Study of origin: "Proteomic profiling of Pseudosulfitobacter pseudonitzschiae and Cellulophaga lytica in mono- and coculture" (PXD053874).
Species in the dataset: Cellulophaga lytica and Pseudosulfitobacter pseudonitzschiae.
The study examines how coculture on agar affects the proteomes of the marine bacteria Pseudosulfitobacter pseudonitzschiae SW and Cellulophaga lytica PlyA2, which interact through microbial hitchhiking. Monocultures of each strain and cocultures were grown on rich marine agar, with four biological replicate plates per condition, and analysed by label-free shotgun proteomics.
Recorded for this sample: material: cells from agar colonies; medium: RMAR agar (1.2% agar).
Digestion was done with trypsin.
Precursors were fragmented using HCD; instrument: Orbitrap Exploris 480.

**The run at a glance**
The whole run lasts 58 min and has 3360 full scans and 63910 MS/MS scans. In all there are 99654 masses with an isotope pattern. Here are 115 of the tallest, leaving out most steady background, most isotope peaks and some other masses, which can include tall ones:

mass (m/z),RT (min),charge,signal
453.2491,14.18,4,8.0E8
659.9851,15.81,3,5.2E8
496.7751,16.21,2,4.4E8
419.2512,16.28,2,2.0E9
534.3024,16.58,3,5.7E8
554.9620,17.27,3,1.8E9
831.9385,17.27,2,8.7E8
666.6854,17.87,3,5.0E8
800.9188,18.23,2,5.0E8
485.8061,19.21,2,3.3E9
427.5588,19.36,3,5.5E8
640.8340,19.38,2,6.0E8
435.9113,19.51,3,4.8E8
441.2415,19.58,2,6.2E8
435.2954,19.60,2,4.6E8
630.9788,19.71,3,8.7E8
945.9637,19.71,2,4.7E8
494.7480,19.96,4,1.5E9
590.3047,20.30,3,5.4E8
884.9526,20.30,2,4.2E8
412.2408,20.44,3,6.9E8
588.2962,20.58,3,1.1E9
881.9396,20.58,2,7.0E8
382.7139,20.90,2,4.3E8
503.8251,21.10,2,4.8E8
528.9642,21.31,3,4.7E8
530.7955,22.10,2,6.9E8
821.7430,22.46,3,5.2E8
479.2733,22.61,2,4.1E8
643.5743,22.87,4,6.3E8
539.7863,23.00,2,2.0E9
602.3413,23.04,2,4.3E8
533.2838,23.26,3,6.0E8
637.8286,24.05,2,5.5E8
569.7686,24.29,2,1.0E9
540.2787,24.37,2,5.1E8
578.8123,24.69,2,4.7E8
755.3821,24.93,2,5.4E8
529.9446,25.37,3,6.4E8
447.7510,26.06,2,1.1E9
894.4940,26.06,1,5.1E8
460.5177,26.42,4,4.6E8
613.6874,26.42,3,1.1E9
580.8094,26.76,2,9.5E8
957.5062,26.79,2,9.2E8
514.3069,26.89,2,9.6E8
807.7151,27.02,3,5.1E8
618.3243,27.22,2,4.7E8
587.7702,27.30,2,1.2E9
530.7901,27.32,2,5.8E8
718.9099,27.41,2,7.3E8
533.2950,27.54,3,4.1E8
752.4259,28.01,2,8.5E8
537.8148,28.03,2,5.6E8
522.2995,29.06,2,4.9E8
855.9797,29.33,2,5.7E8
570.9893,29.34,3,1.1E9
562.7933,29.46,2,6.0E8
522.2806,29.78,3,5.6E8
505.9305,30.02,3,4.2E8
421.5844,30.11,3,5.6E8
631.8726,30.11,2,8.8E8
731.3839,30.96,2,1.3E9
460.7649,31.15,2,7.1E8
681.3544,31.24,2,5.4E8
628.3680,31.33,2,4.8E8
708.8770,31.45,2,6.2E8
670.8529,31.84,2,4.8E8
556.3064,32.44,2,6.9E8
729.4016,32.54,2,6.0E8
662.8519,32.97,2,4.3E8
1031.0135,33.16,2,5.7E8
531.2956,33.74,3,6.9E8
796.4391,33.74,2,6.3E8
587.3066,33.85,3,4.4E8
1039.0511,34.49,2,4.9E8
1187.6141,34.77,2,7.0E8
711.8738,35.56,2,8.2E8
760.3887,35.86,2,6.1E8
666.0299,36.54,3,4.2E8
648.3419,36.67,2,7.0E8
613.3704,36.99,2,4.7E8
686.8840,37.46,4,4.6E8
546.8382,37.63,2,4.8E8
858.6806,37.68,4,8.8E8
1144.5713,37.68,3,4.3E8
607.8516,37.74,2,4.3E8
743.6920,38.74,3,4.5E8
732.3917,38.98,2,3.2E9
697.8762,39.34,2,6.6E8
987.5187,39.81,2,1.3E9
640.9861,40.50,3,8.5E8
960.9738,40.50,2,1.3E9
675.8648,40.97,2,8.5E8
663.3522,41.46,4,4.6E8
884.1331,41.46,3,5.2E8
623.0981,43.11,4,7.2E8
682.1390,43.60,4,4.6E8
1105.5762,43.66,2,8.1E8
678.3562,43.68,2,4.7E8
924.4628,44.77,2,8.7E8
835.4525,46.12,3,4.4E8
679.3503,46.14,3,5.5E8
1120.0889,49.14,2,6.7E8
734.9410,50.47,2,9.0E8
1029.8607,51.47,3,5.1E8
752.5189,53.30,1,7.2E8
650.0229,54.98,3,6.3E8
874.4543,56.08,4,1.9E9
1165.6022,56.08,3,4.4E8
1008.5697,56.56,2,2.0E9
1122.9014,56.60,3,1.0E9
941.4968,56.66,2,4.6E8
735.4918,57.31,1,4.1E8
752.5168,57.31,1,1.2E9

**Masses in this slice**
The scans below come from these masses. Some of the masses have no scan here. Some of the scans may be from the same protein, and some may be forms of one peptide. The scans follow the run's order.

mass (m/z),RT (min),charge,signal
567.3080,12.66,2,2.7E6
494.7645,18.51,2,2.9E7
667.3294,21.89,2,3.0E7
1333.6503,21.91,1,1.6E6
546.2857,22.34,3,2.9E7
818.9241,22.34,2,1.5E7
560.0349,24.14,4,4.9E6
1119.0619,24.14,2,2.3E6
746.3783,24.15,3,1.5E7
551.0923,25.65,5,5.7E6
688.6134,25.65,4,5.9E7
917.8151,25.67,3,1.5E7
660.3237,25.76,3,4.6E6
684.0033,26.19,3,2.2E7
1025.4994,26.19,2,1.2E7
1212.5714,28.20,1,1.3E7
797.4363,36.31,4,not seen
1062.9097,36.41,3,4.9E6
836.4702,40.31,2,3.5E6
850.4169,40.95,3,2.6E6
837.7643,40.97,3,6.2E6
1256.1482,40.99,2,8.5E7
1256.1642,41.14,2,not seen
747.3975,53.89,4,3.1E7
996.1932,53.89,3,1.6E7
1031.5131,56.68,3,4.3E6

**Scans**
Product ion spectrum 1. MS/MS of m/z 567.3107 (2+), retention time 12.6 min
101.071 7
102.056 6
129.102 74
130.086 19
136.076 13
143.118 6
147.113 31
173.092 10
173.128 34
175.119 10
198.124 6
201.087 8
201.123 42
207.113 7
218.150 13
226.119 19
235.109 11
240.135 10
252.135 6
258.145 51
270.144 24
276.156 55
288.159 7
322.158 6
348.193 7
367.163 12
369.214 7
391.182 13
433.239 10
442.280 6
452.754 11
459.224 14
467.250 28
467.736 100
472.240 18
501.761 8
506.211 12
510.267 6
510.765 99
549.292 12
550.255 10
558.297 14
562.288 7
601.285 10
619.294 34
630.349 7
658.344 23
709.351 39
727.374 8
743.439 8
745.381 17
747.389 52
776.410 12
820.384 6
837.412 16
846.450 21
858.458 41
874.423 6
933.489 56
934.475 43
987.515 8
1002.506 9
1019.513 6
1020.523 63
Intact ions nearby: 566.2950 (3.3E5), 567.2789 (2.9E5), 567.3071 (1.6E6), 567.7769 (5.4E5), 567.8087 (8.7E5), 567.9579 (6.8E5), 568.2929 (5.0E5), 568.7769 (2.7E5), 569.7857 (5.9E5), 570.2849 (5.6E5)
Interpreted peaks:
147.113 y1 +K
276.156 y2 +E
391.182 y3 +D
506.211 y4 +D
619.294 y5 +L
747.389 y6 +K
846.450 y7 +V
933.489 y8 +S
467.250 y8++
1020.523 y9 +S
510.765 y9++
201.123 b2 +IS
288.159 b3 +S
858.458 b8
129.102 y1-H2O
130.086 y1-NH3
258.145 y2-H2O
601.285 y5-H2O
1002.506 y9-H2O
501.761 y9-H2O++
270.144 b3-H2O
369.214 b4-H2O
173.128 a2
558.297 precursor-H2O++
472.240 int. KLDD
102.056 immonium E
Best hit: ISSVKLDDEK, 0.90
Protein: Transcription termination/antitermination protein NusA (nusA, F0RCH8)

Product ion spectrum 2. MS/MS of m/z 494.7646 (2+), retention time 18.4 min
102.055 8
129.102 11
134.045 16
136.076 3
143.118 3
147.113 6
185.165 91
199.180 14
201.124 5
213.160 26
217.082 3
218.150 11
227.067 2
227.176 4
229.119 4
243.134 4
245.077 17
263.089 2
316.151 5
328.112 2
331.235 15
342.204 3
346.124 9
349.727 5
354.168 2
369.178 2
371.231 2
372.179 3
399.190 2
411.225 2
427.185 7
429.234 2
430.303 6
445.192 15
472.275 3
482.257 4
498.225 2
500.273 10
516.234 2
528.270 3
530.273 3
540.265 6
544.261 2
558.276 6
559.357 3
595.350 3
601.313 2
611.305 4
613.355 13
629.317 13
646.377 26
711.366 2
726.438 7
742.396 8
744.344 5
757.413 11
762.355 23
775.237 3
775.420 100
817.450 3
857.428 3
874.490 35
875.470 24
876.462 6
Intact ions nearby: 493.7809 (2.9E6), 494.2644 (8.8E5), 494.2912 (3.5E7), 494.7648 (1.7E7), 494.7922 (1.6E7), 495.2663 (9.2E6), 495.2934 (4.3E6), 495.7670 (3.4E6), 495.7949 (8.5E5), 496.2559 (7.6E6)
Interpreted peaks:
134.045 y1 +D
263.089 y2 +E
762.355 y6
227.176 b2 +IL
613.355 b5 +KEE
726.438 b6 +L
245.077 y2-H2O
744.344 y6-H2O
857.428 y7-H2O
595.350 b5-H2O
199.180 a2
102.055 immonium E
Best hit: ILKEELED, 0.55
Protein: Transcription termination/antitermination protein NusA (nusA, F0RCH8), if the peptide is right
Probable second peptide in the scan: IVESEVLAK, charge 2, m/z 494.29; its peaks: y1 147.113, b2 213.160, y2 218.150, y3 331.235, b3 342.204, b4 429.234, y4 430.303, b5 558.276, y6 646.377, y7 775.420, y8 874.490

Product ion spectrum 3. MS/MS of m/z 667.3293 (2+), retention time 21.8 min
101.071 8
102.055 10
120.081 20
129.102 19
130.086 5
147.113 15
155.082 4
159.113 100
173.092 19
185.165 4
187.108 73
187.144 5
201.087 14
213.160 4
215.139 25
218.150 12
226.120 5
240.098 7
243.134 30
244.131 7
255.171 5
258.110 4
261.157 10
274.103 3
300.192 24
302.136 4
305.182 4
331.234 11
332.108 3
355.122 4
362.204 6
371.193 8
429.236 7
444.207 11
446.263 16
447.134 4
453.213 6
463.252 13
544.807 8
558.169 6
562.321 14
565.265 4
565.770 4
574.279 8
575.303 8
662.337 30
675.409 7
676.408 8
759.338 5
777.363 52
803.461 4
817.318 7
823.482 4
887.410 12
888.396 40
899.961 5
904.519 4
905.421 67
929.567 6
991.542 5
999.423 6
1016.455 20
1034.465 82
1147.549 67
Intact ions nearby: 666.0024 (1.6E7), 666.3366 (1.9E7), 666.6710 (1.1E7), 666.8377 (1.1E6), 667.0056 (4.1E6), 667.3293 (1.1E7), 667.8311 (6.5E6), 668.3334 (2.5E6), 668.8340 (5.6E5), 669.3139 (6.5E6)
Interpreted peaks:
147.113 y1 +K
218.150 y2 +A
331.234 y3 +L
446.263 y4 +D
575.303 y5 +E
662.337 y6 +S
777.363 y7 +D
905.421 y8 +Q
453.213 y8++
1034.465 y9 +E
1147.549 y10 +L
574.279 y10++
187.108 b2 +SV
300.192 b3 +L
429.236 b4 +E
888.396 b8
129.102 y1-H2O
130.086 y1-NH3
887.410 y8-H2O
444.207 y8-H2O++
1016.455 y9-H2O
565.770 y10-NH3++
159.113 a2
185.165 int. VL-CO
213.160 int. VL
215.139 int. LE-CO
240.098 int. EQ-H2O
243.134 int. LE
258.110 int. EQ
332.108 int. DSE
371.193 int. LEQ
447.134 int. DSED
101.071 immonium Q
102.055 immonium E
Best hit: SVLEQDSEDLAK, 0.99
Protein: Transcription termination/antitermination protein NusA (nusA, F0RCH8)
Probable second peptide in the scan: AETIDKQEDGSFIVTTNK, charge 3, m/z 666.00; its peaks: b2 201.087, y2 261.157, b3 302.136, y3 362.204, y4 463.252, y5 562.321, y6 675.409

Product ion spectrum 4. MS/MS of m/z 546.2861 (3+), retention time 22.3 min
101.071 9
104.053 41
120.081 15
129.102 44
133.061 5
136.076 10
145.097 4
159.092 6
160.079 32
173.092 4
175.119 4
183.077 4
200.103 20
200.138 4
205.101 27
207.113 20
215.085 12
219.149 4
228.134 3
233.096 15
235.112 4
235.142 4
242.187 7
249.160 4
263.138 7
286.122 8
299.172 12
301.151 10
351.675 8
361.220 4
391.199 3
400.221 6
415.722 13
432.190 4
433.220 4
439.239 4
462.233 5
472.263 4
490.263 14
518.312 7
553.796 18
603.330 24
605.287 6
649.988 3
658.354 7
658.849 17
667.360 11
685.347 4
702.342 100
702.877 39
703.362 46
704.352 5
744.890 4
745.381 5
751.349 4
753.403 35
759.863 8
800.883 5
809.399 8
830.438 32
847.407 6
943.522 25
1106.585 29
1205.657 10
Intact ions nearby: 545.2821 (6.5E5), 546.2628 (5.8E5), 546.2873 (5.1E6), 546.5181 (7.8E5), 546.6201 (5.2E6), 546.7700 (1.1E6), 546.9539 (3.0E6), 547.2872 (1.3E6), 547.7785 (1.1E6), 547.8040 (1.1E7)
Interpreted peaks:
175.119 y1 +R
361.220 y3 +VS
490.263 y4 +E
605.287 y5 +D
702.342 y6 +P
351.675 y6++
830.438 y7 +K
415.722 y7++
943.522 y8 +L
472.263 y8++
1106.585 y9 +Y
553.796 y9++
1205.657 y10 +V
603.330 y10++
667.360 y11++ +Q
702.877 y12++ +A
753.403 y13++ +T
233.096 b2 +MT
432.190 b4 +AQ
658.354 y11-H2O++
658.849 y11-NH3++
744.890 y13-NH3++
215.085 b2-H2O
286.122 b3-H2O
205.101 a2
145.097 int. TA-CO
173.092 int. TA
200.103 int. AQ
200.138 int. QV-CO
228.134 int. QV
242.187 int. LK
263.138 int. VY
299.172 int. AQV
301.151 int. TAQ
391.199 int. QVY
400.221 int. TAQV
462.233 int. AQVY
101.071 immonium Q
104.053 immonium M
136.076 immonium Y
Best hit: MTAQVYLKPDEVSR, 0.99
Protein: Transcription termination/antitermination protein NusA (nusA, F0RCH8)

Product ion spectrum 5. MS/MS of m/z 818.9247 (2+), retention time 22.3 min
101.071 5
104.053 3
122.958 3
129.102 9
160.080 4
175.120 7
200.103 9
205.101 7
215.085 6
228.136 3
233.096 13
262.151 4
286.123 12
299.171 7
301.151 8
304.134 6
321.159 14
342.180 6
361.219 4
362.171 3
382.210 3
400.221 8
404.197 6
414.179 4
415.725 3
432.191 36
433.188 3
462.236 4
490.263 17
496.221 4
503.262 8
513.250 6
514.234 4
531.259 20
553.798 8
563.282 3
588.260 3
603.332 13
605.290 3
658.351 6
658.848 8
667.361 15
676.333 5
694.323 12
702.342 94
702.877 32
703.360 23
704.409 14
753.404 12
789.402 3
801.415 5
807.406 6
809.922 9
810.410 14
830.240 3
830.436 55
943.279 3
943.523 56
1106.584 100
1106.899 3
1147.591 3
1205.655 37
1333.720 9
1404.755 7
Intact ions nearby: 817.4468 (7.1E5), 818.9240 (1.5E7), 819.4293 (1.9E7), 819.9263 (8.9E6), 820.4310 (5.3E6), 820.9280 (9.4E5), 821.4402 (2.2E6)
The same neutral mass as scan 4, in a different charge state and at about the same time. The peaks in common include scan 4's y8, y9, y9++, y10, y10++, y11++, y12++ and y13++.
Interpreted peaks:
175.120 y1 +R
262.151 y2 +S
361.219 y3 +V
490.263 y4 +E
605.290 y5 +D
702.342 y6 +P
830.436 y7 +K
415.725 y7++
943.523 y8 +L
1106.584 y9 +Y
553.798 y9++
1205.655 y10 +V
603.332 y10++
1333.720 y11 +Q
667.361 y11++
1404.755 y12 +A
702.877 y12++
753.404 y13++ +T
233.096 b2 +MT
304.134 b3 +A
432.191 b4 +Q
531.259 b5 +V
694.323 b6 +Y
807.406 b7 +L
1147.591 b10 +KPD
588.260 y5-NH3
658.351 y11-H2O++
658.848 y11-NH3++
215.085 b2-H2O
286.123 b3-H2O
414.179 b4-H2O
513.250 b5-H2O
514.234 b5-NH3
789.402 b7-H2O
205.101 a2
404.197 a4
503.262 a5
809.922 precursor-H2O++
810.410 precursor-NH3++
200.103 int. AQ
228.136 int. QV
299.171 int. AQV
301.151 int. TAQ
400.221 int. TAQV
462.236 int. AQVY
101.071 immonium Q
104.053 immonium M
Best hit: MTAQVYLKPDEVSR, 0.99
Protein: Transcription termination/antitermination protein NusA (nusA, F0RCH8)

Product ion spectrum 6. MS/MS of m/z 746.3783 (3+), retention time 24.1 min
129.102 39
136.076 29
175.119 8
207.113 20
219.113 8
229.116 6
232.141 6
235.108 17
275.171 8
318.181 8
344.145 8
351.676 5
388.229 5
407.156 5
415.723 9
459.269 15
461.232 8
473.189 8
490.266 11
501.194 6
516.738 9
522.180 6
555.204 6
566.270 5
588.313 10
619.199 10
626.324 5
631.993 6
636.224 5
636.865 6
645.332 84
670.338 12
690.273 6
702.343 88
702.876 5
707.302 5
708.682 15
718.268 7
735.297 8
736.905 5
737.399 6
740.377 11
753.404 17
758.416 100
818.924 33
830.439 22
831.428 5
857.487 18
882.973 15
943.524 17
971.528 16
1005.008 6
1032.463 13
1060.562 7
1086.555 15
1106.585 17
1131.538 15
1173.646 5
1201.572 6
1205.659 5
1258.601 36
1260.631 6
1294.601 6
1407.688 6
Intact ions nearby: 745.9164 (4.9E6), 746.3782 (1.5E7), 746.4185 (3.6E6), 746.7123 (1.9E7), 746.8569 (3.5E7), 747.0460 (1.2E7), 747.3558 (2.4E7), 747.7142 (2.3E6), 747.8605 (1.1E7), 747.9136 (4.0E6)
Against scan 4, the neutral mass is about 600.28 Da heavier. Shared peaks include that scan's y6++, y7, y7++, y8, y9, y10, y12++ and y13++. Shifted by that mass: that scan's b4 to 1032.463 (b9 here).
Interpreted peaks:
175.119 y1 +R
490.266 y4 +EVS
702.343 y6 +PD
351.676 y6++
830.439 y7 +K
415.723 y7++
943.524 y8 +L
1106.585 y9 +Y
1205.659 y10 +V
702.876 y12++ +AQ
753.404 y13++ +T
818.924 y14++ +M
882.973 y15++ +K
631.993 y16+++ +E
1005.008 y17++ +D
670.338 y17+++
708.682 y18+++ +D
229.116 b2 +LD
344.145 b3 +D
473.189 b4 +E
1032.463 b9
516.738 b9++
1131.538 b10 +V
566.270 b10++
1294.601 b11 +Y
1407.688 b12 +L
740.377 precursor-H2O+++
136.076 immonium Y
Best hit: LDDEKMTAQVYLKPDEVSR, 0.99
Protein: Transcription termination/antitermination protein NusA (nusA, F0RCH8)
Probable second peptide in the scan: YAGDDNVLGEANVR, charge 2, m/z 746.85; its peaks: b2 235.108, y3 388.229, b4 407.156, y4 459.269, y5 588.313, b6 636.224, y6 645.332, b7 735.297, y7 758.416, y8 857.487, y9 971.528, y10 1086.555, y12 1258.601

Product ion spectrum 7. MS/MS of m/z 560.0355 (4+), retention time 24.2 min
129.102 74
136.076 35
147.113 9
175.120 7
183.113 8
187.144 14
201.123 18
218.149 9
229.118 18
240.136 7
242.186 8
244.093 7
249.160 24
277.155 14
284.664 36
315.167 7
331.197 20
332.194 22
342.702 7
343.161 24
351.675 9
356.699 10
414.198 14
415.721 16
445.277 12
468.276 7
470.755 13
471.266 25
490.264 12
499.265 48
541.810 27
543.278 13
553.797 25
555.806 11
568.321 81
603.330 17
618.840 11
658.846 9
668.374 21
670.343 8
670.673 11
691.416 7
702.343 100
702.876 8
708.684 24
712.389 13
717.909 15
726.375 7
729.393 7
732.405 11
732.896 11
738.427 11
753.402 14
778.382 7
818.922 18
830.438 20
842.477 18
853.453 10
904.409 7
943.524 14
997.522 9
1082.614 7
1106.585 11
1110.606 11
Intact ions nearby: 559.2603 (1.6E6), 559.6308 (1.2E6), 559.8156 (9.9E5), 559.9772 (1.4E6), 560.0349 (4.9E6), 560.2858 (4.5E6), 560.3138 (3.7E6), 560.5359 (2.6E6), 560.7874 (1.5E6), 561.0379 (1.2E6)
The same neutral mass as scan 6, in a different charge state and at about the same time. The peaks in common include scan 6's y7++, y8, y9, y12++, y13++, y14++, y17+++ and y18+++.
Interpreted peaks:
175.120 y1 +R
490.264 y4 +EVS
702.343 y6 +PD
351.675 y6++
830.438 y7 +K
415.721 y7++
943.524 y8 +L
1106.585 y9 +Y
553.797 y9++
603.330 y10++ +V
702.876 y12++ +AQ
753.402 y13++ +T
818.922 y14++ +M
670.343 y17+++ +DEK
708.684 y18+++ +D
229.118 b2 +LD
904.409 b8
343.161 y6-NH3++
658.846 y11-NH3++
201.123 a2
136.076 immonium Y
670.673 y17+++ M+1
Best hit: LDDEKMTAQVYLKPDEVSR, 0.99
Protein: Transcription termination/antitermination protein NusA (nusA, F0RCH8)
Probable second peptide in the scan: TIGRFHLDGIPPAQR, charge 3, m/z 559.98; its peaks: y4 471.266, y5 568.321, b6 712.389, y7 738.427, y8 853.453, b9 997.522, b10 1110.606

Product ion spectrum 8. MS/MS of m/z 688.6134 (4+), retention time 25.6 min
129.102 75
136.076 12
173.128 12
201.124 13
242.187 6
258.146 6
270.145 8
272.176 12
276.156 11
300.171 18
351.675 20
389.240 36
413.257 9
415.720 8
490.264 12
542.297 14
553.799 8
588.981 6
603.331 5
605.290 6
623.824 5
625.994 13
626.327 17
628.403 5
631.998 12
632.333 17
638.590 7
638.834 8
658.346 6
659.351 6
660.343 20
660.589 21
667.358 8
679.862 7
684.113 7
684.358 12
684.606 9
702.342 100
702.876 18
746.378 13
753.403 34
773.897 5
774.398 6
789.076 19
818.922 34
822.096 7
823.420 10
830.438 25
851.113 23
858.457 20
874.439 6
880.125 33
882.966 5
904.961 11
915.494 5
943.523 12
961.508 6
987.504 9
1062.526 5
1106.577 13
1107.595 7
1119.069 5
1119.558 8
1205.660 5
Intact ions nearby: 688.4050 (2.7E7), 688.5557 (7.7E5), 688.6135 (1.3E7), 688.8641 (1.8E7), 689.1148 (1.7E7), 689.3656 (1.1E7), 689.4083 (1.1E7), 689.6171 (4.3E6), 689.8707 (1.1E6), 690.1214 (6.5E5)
Against scan 6, this peptide measures about 514.31 Da heavier. The peaks in common include that scan's y8, y9, y10, y12++, y13++, y14++, y15++ and y16+++. Moved by the same mass, divided by the ion's charge: scan 6's b3 to 858.457 (b8 here), b4 to 987.504 (b9 here), b9++ to 773.897 (b14++ here), b10++ to 823.420 (b15++ here), y18+++ to 880.125 (y23+++ here).
Interpreted peaks:
490.264 y4
605.290 y5 +D
702.342 y6 +P
351.675 y6++
830.438 y7 +K
415.720 y7++
943.523 y8 +L
1106.577 y9 +Y
553.799 y9++
1205.660 y10 +V
603.331 y10++
667.358 y11++ +Q
702.876 y12++ +A
753.403 y13++ +T
818.922 y14++ +M
882.966 y15++ +K
588.981 y15+++
631.998 y16+++ +E
1062.526 y18++ +DD
1119.069 y19++ +L
746.378 y19+++
789.076 y20+++ +K
822.096 y21+++ +V
851.113 y22+++ +S
880.125 y23+++ +S
660.343 y23++++
201.124 b2 +IS
628.403 b6
858.457 b8 +DD
987.504 b9 +E
623.824 b11++ +KM
773.897 b14++ +TAQ
823.420 b15++ +V
904.961 b16++ +Y
961.508 b17++ +L
658.346 y11-H2O++
270.145 b3-H2O
173.128 a2
684.113 precursor-H2O++++
684.358 precursor-NH3++++
242.187 int. KL
258.146 int. EK
136.076 immonium Y
632.333 y16+++ M+1
660.589 y23++++ M+1
684.606 precursor-NH3++++ M+1
774.398 b14++ M+1
Best hit: ISSVKLDDEKMTAQVYLKPDEVSR, 0.99
Protein: Transcription termination/antitermination protein NusA (nusA, F0RCH8)

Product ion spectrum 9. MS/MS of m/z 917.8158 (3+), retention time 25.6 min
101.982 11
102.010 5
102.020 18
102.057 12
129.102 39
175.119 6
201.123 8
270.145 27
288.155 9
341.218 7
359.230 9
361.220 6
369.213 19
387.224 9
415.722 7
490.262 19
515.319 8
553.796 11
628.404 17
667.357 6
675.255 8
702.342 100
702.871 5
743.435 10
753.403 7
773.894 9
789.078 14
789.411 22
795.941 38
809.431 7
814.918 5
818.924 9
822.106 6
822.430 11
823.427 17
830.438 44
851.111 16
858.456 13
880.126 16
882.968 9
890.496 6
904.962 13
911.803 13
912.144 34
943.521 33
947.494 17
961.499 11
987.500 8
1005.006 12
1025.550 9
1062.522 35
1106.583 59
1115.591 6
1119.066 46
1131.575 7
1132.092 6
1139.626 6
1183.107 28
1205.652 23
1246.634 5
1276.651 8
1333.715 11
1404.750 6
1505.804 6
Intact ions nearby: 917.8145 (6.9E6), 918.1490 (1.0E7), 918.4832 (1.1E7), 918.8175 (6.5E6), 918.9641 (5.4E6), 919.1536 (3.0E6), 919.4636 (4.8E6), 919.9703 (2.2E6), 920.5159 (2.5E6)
The same neutral mass as scan 8, at another charge and at about the same time. Shared peaks include scan 8's y11++, y12++, y13++, y14++, y15++, y18++, y19++ and y22+++.
Interpreted peaks:
175.119 y1 +R
361.220 y3 +VS
490.262 y4 +E
702.342 y6 +PD
830.438 y7 +K
415.722 y7++
943.521 y8 +L
1106.583 y9 +Y
553.796 y9++
1205.652 y10 +V
1333.715 y11 +Q
667.357 y11++
1404.750 y12 +A
702.871 y12++
1505.804 y13 +T
753.403 y13++
818.924 y14++ +M
882.968 y15++ +K
947.494 y16++ +E
1005.006 y17++ +D
1062.522 y18++ +D
1119.066 y19++ +L
1183.107 y20++ +K
851.111 y22+++ +SV
201.123 b2 +IS
288.155 b3 +S
387.224 b4 +V
515.319 b5 +K
628.404 b6 +L
743.435 b7 +D
858.456 b8 +D
987.500 b9 +E
1115.591 b10 +K
1246.634 b11 +M
773.894 b14++ +TAQ
823.427 b15++ +V
904.962 b16++ +Y
961.499 b17++ +L
1025.550 b18++ +K
270.145 b3-H2O
369.213 b4-H2O
814.918 b15-NH3++
359.230 a4
911.803 precursor-H2O+++
912.144 precursor-NH3+++
Best hit: ISSVKLDDEKMTAQVYLKPDEVSR, 0.99
Protein: Transcription termination/antitermination protein NusA (nusA, F0RCH8)

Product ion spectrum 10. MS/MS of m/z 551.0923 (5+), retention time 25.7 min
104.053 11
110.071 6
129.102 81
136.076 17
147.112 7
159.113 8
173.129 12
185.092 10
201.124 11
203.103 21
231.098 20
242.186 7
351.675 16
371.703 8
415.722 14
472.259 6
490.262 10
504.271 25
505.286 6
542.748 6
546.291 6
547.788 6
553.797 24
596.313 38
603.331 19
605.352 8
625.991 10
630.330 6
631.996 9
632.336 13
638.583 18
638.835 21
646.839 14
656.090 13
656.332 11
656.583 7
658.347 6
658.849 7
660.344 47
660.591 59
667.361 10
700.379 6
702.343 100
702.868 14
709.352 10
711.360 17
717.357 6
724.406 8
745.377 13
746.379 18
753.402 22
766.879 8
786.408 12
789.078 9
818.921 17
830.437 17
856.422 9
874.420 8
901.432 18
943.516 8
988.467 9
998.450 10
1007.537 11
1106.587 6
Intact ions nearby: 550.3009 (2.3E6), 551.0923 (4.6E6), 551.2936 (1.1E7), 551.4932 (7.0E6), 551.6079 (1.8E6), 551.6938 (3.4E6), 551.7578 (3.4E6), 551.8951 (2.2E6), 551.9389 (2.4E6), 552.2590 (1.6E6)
Same neutral mass as scan 9, at another charge and at about the same time. Recurring here: scan 9's y7, y7++, y8, y9, y9++, y11++, y13++ and y14++.
Interpreted peaks:
490.262 y4
702.343 y6 +PD
351.675 y6++
830.437 y7 +K
415.722 y7++
943.516 y8 +L
1106.587 y9 +Y
553.797 y9++
603.331 y10++ +V
667.361 y11++ +Q
753.402 y13++ +TA
818.921 y14++ +M
631.996 y16+++ +EK
746.379 y19+++ +LDD
789.078 y20+++ +K
201.124 b2 +IS
658.849 y11-NH3++
173.129 a2
104.053 immonium M
136.076 immonium Y
632.336 y16+++ M+1
Best hit: ISSVKLDDEKMTAQVYLKPDEVSR, 0.99
Protein: Transcription termination/antitermination protein NusA (nusA, F0RCH8)

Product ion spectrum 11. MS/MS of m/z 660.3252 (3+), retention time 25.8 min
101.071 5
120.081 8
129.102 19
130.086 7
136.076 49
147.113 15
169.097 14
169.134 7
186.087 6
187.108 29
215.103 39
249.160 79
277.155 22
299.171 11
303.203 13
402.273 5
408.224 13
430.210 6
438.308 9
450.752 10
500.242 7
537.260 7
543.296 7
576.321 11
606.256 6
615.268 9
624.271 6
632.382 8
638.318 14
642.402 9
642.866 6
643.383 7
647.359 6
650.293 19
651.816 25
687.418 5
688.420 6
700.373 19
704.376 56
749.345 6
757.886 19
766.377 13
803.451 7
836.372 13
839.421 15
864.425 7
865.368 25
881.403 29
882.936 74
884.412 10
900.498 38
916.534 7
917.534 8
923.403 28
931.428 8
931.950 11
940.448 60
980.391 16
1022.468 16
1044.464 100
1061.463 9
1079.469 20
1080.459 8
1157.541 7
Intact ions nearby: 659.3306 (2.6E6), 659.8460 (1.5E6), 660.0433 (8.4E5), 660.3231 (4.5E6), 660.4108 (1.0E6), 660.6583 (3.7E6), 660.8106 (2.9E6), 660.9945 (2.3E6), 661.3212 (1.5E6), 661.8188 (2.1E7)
Interpreted peaks:
147.113 y1 +K
303.203 y3 +GV
402.273 y4 +V
576.321 y5 +C[+71.0371]
647.359 y6 +A
704.376 y7 +G
803.451 y8 +V
900.498 y9 +P
450.752 y9++
642.866 y12++ +RID
700.373 y13++ +D
757.886 y14++ +D
839.421 y15++ +Y
882.936 y16++ +S
940.448 y17++ +D
215.103 b2 +VD
1079.469 b9
129.102 y1-H2O
130.086 y1-NH3
1061.463 b9-H2O
187.108 a2
430.210 int. C[+71.0371]VGV
136.076 immonium Y
Best hit: VDSYDDRIDPVGAC[+71.0371]VGVK, 0.90
Protein: Transcription termination/antitermination protein NusA (nusA, F0RCH8)

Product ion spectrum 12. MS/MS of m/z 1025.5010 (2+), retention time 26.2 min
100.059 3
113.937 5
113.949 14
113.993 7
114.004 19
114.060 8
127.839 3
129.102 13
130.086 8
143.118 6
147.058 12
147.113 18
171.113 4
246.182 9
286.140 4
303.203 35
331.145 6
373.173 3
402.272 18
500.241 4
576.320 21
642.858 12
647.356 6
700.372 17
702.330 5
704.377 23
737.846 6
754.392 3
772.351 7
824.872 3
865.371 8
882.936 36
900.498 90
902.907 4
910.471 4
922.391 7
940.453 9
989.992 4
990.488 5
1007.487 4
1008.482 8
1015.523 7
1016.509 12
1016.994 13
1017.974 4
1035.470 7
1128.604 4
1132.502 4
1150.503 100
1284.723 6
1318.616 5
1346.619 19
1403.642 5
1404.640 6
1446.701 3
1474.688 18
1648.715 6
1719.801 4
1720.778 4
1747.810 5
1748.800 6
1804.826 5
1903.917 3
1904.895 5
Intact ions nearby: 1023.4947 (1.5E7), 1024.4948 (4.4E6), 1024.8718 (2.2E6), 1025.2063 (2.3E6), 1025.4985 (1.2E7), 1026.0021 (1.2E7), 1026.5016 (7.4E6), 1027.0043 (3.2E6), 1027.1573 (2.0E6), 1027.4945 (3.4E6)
Against scan 11, the neutral mass is about 71.03 Da heavier. Recurring here: that scan's y5, y6, y7, y9, y12++, y13++, y16++ and y17++. Moved by the same mass: scan 11's b2 to 286.140 (b3 here), b9 to 1150.503 (b10 here).
Interpreted peaks:
147.113 y1 +K
246.182 y2 +V
303.203 y3 +G
402.272 y4 +V
576.320 y5 +C[+71.0371]
647.356 y6 +A
704.377 y7 +G
900.498 y9 +PV
1015.523 y10 +D
1128.604 y11 +I
1284.723 y12 +R
642.858 y12++
700.372 y13++ +D
882.936 y16++ +SYD
940.453 y17++ +D
989.992 y18++ +V
171.113 b2 +AV
286.140 b3 +D
373.173 b4 +S
922.391 b8
1035.470 b9 +I
1150.503 b10 +D
1346.619 b12 +PV
1403.642 b13 +G
702.330 b13++
1474.688 b14 +A
737.846 b14++
1648.715 b15 +C[+71.0371]
824.872 b15++
1747.810 b16 +V
1804.826 b17 +G
902.907 b17++
129.102 y1-H2O
130.086 y1-NH3
1132.502 b10-H2O
143.118 a2
1007.487 a9
1719.801 a16
1016.509 precursor-H2O++
1016.994 precursor-NH3++
331.145 int. C[+71.0371]VG
990.488 y18++ M+1
1404.640 b13 M+1
1748.800 b16 M+1
Best hit: AVDSYDDRIDPVGAC[+71.0371]VGVK, 0.90
Protein: Transcription termination/antitermination protein NusA (nusA, F0RCH8)

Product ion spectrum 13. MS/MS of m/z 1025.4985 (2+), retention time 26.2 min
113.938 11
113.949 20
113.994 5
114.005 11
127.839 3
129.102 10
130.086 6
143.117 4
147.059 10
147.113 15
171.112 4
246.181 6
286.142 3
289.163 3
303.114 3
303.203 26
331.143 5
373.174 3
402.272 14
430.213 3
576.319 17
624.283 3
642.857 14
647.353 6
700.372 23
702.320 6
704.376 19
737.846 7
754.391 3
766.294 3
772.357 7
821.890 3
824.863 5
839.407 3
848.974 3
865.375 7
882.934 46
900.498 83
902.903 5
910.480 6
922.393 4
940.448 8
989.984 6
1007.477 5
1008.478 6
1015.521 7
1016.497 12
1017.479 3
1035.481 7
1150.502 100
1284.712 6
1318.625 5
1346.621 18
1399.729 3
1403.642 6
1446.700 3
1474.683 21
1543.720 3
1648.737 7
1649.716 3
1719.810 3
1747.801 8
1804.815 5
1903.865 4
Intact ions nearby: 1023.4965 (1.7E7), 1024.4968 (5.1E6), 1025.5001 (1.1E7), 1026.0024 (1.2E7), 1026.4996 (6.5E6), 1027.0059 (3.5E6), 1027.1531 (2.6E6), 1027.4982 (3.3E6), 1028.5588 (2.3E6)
The same precursor as scan 12 and at about the same time. Recurring here: scan 12's y9, y10, y12, y12++, y13++, y16++, y17++ and y18++.
Interpreted peaks:
147.113 y1 +K
246.181 y2 +V
303.203 y3 +G
402.272 y4 +V
576.319 y5 +C[+71.0371]
647.353 y6 +A
704.376 y7 +G
900.498 y9 +PV
1015.521 y10 +D
1284.712 y12 +RI
642.857 y12++
1399.729 y13 +D
700.372 y13++
839.407 y15++ +YD
882.934 y16++ +S
940.448 y17++ +D
989.984 y18++ +V
171.112 b2 +AV
286.142 b3 +D
373.174 b4 +S
766.294 b7 +YDD
922.393 b8 +R
1035.481 b9 +I
1150.502 b10 +D
624.283 b11++ +P
1346.621 b12 +V
1403.642 b13 +G
702.320 b13++
1474.683 b14 +A
737.846 b14++
1648.737 b15 +C[+71.0371]
824.863 b15++
1747.801 b16 +V
1804.815 b17 +G
902.903 b17++
1903.865 b18 +V
129.102 y1-H2O
130.086 y1-NH3
143.117 a2
1007.477 a9
1318.625 a12
1719.810 a16
1016.497 precursor-H2O++
303.114 int. GAC[+71.0371]
331.143 int. C[+71.0371]VG
430.213 int. C[+71.0371]VGV
Best hit: AVDSYDDRIDPVGAC[+71.0371]VGVK, 0.90
Protein: Transcription termination/antitermination protein NusA (nusA, F0RCH8)

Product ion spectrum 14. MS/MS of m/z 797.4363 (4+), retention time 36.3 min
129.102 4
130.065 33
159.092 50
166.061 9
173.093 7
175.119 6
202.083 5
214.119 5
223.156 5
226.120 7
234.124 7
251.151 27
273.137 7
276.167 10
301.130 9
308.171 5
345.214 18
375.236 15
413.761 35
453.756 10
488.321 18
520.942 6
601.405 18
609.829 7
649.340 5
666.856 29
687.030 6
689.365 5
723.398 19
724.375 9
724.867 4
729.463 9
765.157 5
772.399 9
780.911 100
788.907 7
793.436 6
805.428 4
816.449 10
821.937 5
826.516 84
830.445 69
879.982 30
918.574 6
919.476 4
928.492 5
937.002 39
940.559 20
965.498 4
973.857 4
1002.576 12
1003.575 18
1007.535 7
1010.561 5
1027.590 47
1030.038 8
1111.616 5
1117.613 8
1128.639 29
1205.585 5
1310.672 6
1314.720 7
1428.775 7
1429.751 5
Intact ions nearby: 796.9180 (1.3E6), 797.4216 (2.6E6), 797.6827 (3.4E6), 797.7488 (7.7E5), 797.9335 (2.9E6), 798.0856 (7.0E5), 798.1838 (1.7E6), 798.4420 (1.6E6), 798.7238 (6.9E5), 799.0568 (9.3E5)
Interpreted peaks:
175.119 y1 +R
276.167 y2 +T
375.236 y3 +V
488.321 y4 +L
601.405 y5 +L
729.463 y6 +Q
826.516 y7 +P
413.761 y7++
940.559 y8 +N
1027.590 y9 +S
1128.639 y10 +T
1314.720 y11 +W
251.151 b2 +IH
308.171 b3 +G
609.829 b11++
666.856 b12++ +N
723.398 b13++ +I
780.911 b14++ +D
520.942 b14+++
830.445 b15++ +V
879.982 b16++ +V
937.002 b17++ +N
1030.038 b18++ +W
687.030 b18+++
1010.561 y9-NH3
1111.616 y10-NH3
772.399 b14-NH3++
821.937 b15-NH3++
928.492 b17-NH3++
223.156 a2
202.083 int. SN
214.119 int. VN
226.120 int. PQ
273.137 int. NW-CO
301.130 int. NW
159.092 immonium W
Best hit: IHGIVRELGNENIDVVNWTSNPQLLVTR, 0.99
Protein: Transcription termination/antitermination protein NusA (nusA, F0RCH8)

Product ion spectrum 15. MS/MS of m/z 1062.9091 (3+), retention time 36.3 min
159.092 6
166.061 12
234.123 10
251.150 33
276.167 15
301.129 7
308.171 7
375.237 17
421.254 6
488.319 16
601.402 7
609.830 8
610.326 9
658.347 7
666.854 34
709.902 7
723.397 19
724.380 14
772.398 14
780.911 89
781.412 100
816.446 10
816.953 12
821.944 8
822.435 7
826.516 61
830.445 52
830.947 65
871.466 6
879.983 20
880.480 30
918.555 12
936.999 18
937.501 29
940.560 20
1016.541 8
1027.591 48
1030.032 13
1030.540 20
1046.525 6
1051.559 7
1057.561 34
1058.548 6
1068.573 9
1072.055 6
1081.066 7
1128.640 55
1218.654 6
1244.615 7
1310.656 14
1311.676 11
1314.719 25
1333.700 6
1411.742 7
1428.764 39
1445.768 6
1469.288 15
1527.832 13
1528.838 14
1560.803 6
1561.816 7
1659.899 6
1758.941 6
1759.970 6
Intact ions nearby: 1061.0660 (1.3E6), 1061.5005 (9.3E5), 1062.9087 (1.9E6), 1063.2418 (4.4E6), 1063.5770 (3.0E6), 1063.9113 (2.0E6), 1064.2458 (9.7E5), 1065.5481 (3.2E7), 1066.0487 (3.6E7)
Same neutral mass as scan 14, at another charge and at about the same time. Recurring here: that scan's y3, y4, y5, y7, y8, y9, y10 and y11.
Interpreted peaks:
276.167 y2 +TR
375.237 y3 +V
488.319 y4 +L
601.402 y5 +L
826.516 y7 +PQ
940.560 y8 +N
1027.591 y9 +S
1128.640 y10 +T
1314.719 y11 +W
1428.764 y12 +N
1527.832 y13 +V
871.466 y15++ +DV
251.150 b2 +IH
308.171 b3 +G
421.254 b4 +I
918.555 b8
1218.654 b11 +GNE
609.830 b11++
666.854 b12++ +N
1445.768 b13 +I
723.397 b13++
1560.803 b14 +D
780.911 b14++
1659.899 b15 +V
830.445 b15++
1758.941 b16 +V
879.983 b16++
936.999 b17++ +N
1030.032 b18++ +W
1411.742 y12-NH3
658.347 b12-NH3++
772.398 b14-NH3++
1072.055 b19-NH3++
301.129 int. NW
159.092 immonium W
781.412 b14++ M+1
830.947 b15++ M+1
880.480 b16++ M+1
937.501 b17++ M+1
1030.540 b18++ M+1
1528.838 y13 M+1
1561.816 b14 M+1
Best hit: IHGIVRELGNENIDVVNWTSNPQLLVTR, 0.99
Protein: Transcription termination/antitermination protein NusA (nusA, F0RCH8)

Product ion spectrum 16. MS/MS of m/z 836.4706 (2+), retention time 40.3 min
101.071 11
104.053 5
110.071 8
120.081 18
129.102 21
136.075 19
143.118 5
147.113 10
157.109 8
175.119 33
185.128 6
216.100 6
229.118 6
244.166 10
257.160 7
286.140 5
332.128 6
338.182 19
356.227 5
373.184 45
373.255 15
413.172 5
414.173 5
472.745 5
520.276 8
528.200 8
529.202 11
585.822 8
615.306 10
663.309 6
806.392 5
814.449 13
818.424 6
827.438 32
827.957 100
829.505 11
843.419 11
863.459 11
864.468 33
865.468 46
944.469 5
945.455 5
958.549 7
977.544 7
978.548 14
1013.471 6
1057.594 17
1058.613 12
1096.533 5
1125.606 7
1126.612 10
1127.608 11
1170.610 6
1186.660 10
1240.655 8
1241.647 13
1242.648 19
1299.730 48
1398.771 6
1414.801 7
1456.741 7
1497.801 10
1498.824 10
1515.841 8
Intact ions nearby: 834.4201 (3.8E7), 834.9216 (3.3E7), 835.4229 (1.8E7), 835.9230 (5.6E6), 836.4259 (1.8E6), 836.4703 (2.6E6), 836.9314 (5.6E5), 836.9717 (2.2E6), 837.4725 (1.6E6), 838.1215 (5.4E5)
Interpreted peaks:
175.119 y1 +R
373.255 y3 +VV
829.505 y7
958.549 y8 +E
1186.660 y10 +EV
1299.730 y11 +L
1414.801 y12 +D
1515.841 y13 +T
373.184 b3 +RTD
615.306 b5 +LE
843.419 b7 +VE
944.469 b8 +T
472.745 b8++
585.822 b10++ +IL
1398.771 b12 +EV
1497.801 b13 +V
157.109 y1-H2O
257.160 y2-NH3
356.227 y3-NH3
1498.824 y13-NH3
520.276 b9-H2O++
827.957 precursor-NH3++
229.118 int. DL
Best hit: RTDLEVETILEVVR, 0.99
Protein: Transcription termination/antitermination protein NusA (nusA, F0RCH8)

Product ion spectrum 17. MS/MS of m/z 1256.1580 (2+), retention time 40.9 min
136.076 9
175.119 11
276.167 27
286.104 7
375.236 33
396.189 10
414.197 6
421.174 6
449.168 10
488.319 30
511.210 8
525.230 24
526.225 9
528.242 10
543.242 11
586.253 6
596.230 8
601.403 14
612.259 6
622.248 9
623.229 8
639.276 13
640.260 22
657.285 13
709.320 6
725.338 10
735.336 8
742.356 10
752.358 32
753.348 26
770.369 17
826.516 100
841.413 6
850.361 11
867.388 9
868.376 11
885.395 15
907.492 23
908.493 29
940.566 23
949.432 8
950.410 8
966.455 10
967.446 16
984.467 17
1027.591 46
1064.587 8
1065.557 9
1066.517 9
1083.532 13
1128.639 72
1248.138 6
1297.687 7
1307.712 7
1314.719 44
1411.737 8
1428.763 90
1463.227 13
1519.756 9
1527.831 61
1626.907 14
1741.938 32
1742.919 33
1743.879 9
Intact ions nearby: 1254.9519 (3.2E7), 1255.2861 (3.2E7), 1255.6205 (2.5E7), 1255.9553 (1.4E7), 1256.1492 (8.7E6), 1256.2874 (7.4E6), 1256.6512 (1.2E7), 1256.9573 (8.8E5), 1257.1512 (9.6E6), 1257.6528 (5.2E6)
Compared with scan 15, the neutral mass is about 675.40 Da lighter. The peaks in common include scan 15's y5, y7, y8, y9, y10, y11, y12 and y13. Shifted by that mass: that scan's b11 to 543.242 (b5 here), b13 to 770.369 (b7 here), b14 to 885.395 (b8 here), b16 to 1083.532 (b10 here).
Interpreted peaks:
175.119 y1 +R
276.167 y2 +T
375.236 y3 +V
488.319 y4 +L
601.403 y5 +L
826.516 y7 +PQ
940.566 y8 +N
1027.591 y9 +S
1128.639 y10 +T
1314.719 y11 +W
1428.763 y12 +N
1527.831 y13 +V
1626.907 y14 +V
1741.938 y15 +D
414.197 b4
543.242 b5 +E
657.285 b6 +N
770.369 b7 +I
885.395 b8 +D
984.467 b9 +V
1083.532 b10 +V
1297.687 y11-NH3
1411.737 y12-NH3
396.189 b4-H2O
525.230 b5-H2O
639.276 b6-H2O
640.260 b6-NH3
752.358 b7-H2O
753.348 b7-NH3
867.388 b8-H2O
868.376 b8-NH3
966.455 b9-H2O
967.446 b9-NH3
1066.517 b10-NH3
Best hit: ELGNENIDVVNWTSNPQLLVTR, 0.90
Protein: Transcription termination/antitermination protein NusA (nusA, F0RCH8)

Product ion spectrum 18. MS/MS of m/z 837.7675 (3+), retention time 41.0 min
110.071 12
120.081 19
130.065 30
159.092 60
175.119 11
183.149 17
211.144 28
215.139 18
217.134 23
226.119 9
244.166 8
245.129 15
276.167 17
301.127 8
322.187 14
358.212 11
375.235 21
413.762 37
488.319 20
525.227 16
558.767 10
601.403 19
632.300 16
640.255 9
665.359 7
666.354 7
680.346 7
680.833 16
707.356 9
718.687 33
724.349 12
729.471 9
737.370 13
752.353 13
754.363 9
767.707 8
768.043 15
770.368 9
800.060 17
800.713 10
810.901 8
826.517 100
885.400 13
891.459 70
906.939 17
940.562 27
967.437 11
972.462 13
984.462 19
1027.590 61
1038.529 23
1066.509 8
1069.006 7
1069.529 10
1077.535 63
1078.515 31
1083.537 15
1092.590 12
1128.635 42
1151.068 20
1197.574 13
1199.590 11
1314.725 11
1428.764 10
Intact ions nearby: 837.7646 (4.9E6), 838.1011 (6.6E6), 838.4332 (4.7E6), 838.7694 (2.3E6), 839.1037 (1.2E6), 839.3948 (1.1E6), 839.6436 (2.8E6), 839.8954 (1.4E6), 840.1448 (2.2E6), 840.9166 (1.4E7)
The same neutral mass as scan 17, in a different charge state and at about the same time. The peaks in common include scan 17's y4, y5, y7, y8, y9, y10, y11 and y12.
Interpreted peaks:
175.119 y1 +R
276.167 y2 +T
375.235 y3 +V
488.319 y4 +L
601.403 y5 +L
729.471 y6 +Q
826.517 y7 +P
413.762 y7++
940.562 y8 +N
1027.590 y9 +S
1128.635 y10 +T
1314.725 y11 +W
1428.764 y12 +N
770.368 b7
885.400 b8 +D
984.462 b9 +V
1083.537 b10 +V
1197.574 b11 +N
358.212 y3-NH3
525.227 b5-H2O
640.255 b6-NH3
752.353 b7-H2O
967.437 b9-NH3
1066.509 b10-NH3
215.139 a2
226.119 int. PQ
301.127 int. NW
159.092 immonium W
Best hit: ELGNENIDVVNWTSNPQLLVTR, 0.99
Protein: Transcription termination/antitermination protein NusA (nusA, F0RCH8)

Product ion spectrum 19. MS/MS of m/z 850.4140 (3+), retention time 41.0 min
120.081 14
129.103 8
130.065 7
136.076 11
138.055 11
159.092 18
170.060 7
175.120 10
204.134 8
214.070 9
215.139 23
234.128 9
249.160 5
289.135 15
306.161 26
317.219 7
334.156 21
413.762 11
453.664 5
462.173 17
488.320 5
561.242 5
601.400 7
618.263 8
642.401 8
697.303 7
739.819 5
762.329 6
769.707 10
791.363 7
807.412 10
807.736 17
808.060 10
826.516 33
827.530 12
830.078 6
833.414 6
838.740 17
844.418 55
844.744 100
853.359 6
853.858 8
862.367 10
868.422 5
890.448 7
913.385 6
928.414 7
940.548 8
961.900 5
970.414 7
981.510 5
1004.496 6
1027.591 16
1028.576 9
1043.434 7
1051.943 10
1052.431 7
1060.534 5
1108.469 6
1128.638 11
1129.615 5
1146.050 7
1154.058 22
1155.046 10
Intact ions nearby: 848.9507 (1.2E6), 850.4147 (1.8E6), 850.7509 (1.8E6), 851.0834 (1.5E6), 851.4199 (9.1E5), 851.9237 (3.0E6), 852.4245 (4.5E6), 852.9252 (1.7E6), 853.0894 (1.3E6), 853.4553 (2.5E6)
Interpreted peaks:
175.120 y1 +R
488.320 y4 +LVT
601.400 y5 +L
826.516 y7 +PQ
413.762 y7++
1027.591 y9 +SN
1128.638 y10 +T
890.448 y15++
1154.058 y20++
769.707 y20+++
215.139 a2
844.418 precursor-H2O+++
844.744 precursor-NH3+++
159.092 immonium W
Best hit: ELGNENIDVVNWTSNPQLLVTR plus a calcium ion in place of two protons (+37.947 Da), site not determined, 0.40
Protein: Transcription termination/antitermination protein NusA (nusA, F0RCH8), if the peptide is right

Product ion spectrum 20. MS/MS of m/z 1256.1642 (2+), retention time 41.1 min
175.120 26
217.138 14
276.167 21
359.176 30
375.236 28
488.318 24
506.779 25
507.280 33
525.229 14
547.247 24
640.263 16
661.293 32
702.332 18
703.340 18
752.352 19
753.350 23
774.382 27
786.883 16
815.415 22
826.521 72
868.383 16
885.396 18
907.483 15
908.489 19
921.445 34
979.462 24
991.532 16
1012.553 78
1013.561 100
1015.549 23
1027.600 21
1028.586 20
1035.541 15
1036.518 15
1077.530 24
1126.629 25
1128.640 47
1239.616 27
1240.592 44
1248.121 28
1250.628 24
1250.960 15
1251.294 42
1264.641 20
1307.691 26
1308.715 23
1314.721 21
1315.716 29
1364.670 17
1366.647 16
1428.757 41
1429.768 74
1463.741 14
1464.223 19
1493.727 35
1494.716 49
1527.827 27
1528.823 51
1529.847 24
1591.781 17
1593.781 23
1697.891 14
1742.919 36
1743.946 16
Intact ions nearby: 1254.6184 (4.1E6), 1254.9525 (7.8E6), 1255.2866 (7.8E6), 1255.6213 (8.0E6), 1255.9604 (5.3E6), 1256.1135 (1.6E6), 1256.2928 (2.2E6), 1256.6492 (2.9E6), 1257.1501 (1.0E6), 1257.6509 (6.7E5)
Same precursor as scan 17 and at about the same time. Recurring here: that scan's y3, y4, y7, y9, y10, y11, y12 and y13.
Interpreted peaks:
175.120 y1 +R
276.167 y2 +T
375.236 y3 +V
488.318 y4 +L
826.521 y7 +PQL
1027.600 y9 +SN
1128.640 y10 +T
1314.721 y11 +W
1428.757 y12 +N
1527.827 y13 +V
885.396 b8
525.229 b5-H2O
640.263 b6-NH3
752.352 b7-H2O
753.350 b7-NH3
868.383 b8-NH3
1366.647 b12-NH3
1315.716 y11 M+1
Best hit: ELGNENIDVVNWTSNPQLLVTR, 0.90
Protein: Transcription termination/antitermination protein NusA (nusA, F0RCH8)

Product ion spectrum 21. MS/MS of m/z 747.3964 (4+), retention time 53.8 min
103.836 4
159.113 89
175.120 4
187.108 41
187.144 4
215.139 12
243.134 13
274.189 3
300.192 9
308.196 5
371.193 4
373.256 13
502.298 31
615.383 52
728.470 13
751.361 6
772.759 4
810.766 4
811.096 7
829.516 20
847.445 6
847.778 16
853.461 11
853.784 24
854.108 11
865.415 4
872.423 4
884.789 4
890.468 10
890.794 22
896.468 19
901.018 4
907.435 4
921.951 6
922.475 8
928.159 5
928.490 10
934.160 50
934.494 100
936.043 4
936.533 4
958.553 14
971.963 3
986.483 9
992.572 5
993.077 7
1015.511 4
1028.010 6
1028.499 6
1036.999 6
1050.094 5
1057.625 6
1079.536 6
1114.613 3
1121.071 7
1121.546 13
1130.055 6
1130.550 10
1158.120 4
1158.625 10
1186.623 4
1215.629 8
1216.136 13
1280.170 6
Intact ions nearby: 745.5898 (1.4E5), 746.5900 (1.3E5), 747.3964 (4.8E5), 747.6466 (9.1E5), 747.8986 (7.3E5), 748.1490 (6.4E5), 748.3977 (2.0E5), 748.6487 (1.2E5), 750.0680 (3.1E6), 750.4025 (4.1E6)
Against scan 16, this peptide measures about 1314.63 Da heavier. Recurring here: scan 16's y1, y3, y7 and y8. Moved by the same mass, divided by the ion's charge: that scan's b8++ to 1130.055 (b20++ here).
Interpreted peaks:
175.120 y1 +R
274.189 y2 +V
373.256 y3 +V
502.298 y4 +E
615.383 y5 +L
308.196 y5++
728.470 y6 +I
829.516 y7 +T
958.553 y8 +E
1057.625 y9 +V
936.043 y16++
992.572 y17++ +L
1050.094 y18++ +D
1114.613 y19++ +E
1158.120 y20++ +S
1215.629 y21++ +D
810.766 y21+++
853.461 y22+++ +Q
896.468 y23+++ +E
934.160 y24+++ +L
187.108 b2 +SV
300.192 b3 +L
1079.536 b19++
1130.055 b20++ +T
1121.546 b20-NH3++
159.113 a2
187.144 int. TI-CO
215.139 int. TI
243.134 int. LE
371.193 int. LEQ
811.096 y21+++ M+1
934.494 y24+++ M+1
993.077 y17++ M+1
1130.550 b20++ M+1
1158.625 y20++ M+1
1216.136 y21++ M+1
Best hit: SVLEQDSEDLAKRTDLEVETILEVVR, 0.99
Protein: Transcription termination/antitermination protein NusA (nusA, F0RCH8)

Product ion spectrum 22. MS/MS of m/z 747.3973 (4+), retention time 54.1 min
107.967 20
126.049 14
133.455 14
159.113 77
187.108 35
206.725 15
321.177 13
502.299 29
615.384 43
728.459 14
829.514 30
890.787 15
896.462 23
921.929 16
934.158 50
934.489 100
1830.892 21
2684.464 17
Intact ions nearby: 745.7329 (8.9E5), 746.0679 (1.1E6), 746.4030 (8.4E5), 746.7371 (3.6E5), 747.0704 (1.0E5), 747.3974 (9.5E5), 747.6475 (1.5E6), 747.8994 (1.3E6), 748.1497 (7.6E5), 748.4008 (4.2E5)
Same precursor as scan 21 and at about the same time. The peaks in common include that scan's b2, y4, y5, y7, y23+++ and y24+++.
Interpreted peaks:
502.299 y4
615.384 y5 +L
829.514 y7 +TI
896.462 y23+++
934.158 y24+++ +L
187.108 b2 +SV
159.113 a2
934.489 y24+++ M+1
Best hit: SVLEQDSEDLAKRTDLEVETILEVVR, 0.60
Protein: Transcription termination/antitermination protein NusA (nusA, F0RCH8), if the peptide is right

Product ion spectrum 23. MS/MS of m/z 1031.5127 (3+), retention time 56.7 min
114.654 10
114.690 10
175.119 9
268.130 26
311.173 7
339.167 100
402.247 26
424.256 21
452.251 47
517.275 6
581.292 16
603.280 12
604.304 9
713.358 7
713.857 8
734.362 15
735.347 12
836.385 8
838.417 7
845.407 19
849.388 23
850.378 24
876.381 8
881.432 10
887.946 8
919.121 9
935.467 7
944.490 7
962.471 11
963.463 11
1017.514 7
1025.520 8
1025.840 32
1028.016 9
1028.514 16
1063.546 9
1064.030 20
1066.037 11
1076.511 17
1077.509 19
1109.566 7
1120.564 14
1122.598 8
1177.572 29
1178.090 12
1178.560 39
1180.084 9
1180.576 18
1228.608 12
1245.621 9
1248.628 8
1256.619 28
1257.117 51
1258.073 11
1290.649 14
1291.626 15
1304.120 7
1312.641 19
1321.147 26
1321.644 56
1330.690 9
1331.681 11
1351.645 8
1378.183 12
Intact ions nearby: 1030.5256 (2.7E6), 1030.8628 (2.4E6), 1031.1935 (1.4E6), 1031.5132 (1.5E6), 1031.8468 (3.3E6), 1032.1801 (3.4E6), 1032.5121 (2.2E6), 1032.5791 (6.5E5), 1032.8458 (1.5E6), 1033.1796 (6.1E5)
Interpreted peaks: none
Best hit: not identified

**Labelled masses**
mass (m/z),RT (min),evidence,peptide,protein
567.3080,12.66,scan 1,ISSVKLDDEK,nusA
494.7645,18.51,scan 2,ILKEELED (uncertain),"nusA, if the peptide is right"
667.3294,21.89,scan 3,SVLEQDSEDLAK,nusA
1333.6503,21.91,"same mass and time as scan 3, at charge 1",SVLEQDSEDLAK,nusA
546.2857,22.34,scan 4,MTAQVYLKPDEVSR,nusA
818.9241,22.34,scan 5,MTAQVYLKPDEVSR,nusA
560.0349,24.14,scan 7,LDDEKMTAQVYLKPDEVSR,nusA
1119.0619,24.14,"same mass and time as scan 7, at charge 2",LDDEKMTAQVYLKPDEVSR,nusA
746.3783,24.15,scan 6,LDDEKMTAQVYLKPDEVSR,nusA
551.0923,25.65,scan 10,ISSVKLDDEKMTAQVYLKPDEVSR,nusA
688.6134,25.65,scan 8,ISSVKLDDEKMTAQVYLKPDEVSR,nusA
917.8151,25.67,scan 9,ISSVKLDDEKMTAQVYLKPDEVSR,nusA
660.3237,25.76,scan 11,VDSYDDRIDPVGAC[+71.0371]VGVK,nusA
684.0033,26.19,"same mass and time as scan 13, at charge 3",AVDSYDDRIDPVGAC[+71.0371]VGVK,nusA
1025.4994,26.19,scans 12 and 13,AVDSYDDRIDPVGAC[+71.0371]VGVK,nusA
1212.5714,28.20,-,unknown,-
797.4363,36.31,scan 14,IHGIVRELGNENIDVVNWTSNPQLLVTR,nusA
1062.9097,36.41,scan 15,IHGIVRELGNENIDVVNWTSNPQLLVTR,nusA
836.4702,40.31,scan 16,RTDLEVETILEVVR,nusA
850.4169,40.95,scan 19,"ELGNENIDVVNWTSNPQLLVTR and a calcium ion in place of two protons (+37.947 Da), position not fixed by the fragments (only a guess)","nusA, if the peptide is right"
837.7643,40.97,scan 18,ELGNENIDVVNWTSNPQLLVTR,nusA
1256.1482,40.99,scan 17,ELGNENIDVVNWTSNPQLLVTR,nusA
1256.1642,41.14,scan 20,ELGNENIDVVNWTSNPQLLVTR,nusA
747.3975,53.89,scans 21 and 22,SVLEQDSEDLAKRTDLEVETILEVVR,nusA
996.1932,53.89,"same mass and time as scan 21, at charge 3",SVLEQDSEDLAKRTDLEVETILEVVR,nusA
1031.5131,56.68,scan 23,unknown,-

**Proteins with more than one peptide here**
- Scans 1, 3, 4, 5, 6, 7, 8, 9, 10, 11, 12, 13, 14, 15, 16, 17, 18, 20 and 21: 11 peptides of Transcription termination/antitermination protein NusA (nusA, F0RCH8). These scans cover residues 240-258, 262-289, 296-319 and 377-402 of its 410 residues. Scans 2, 19 and 22 may belong here too.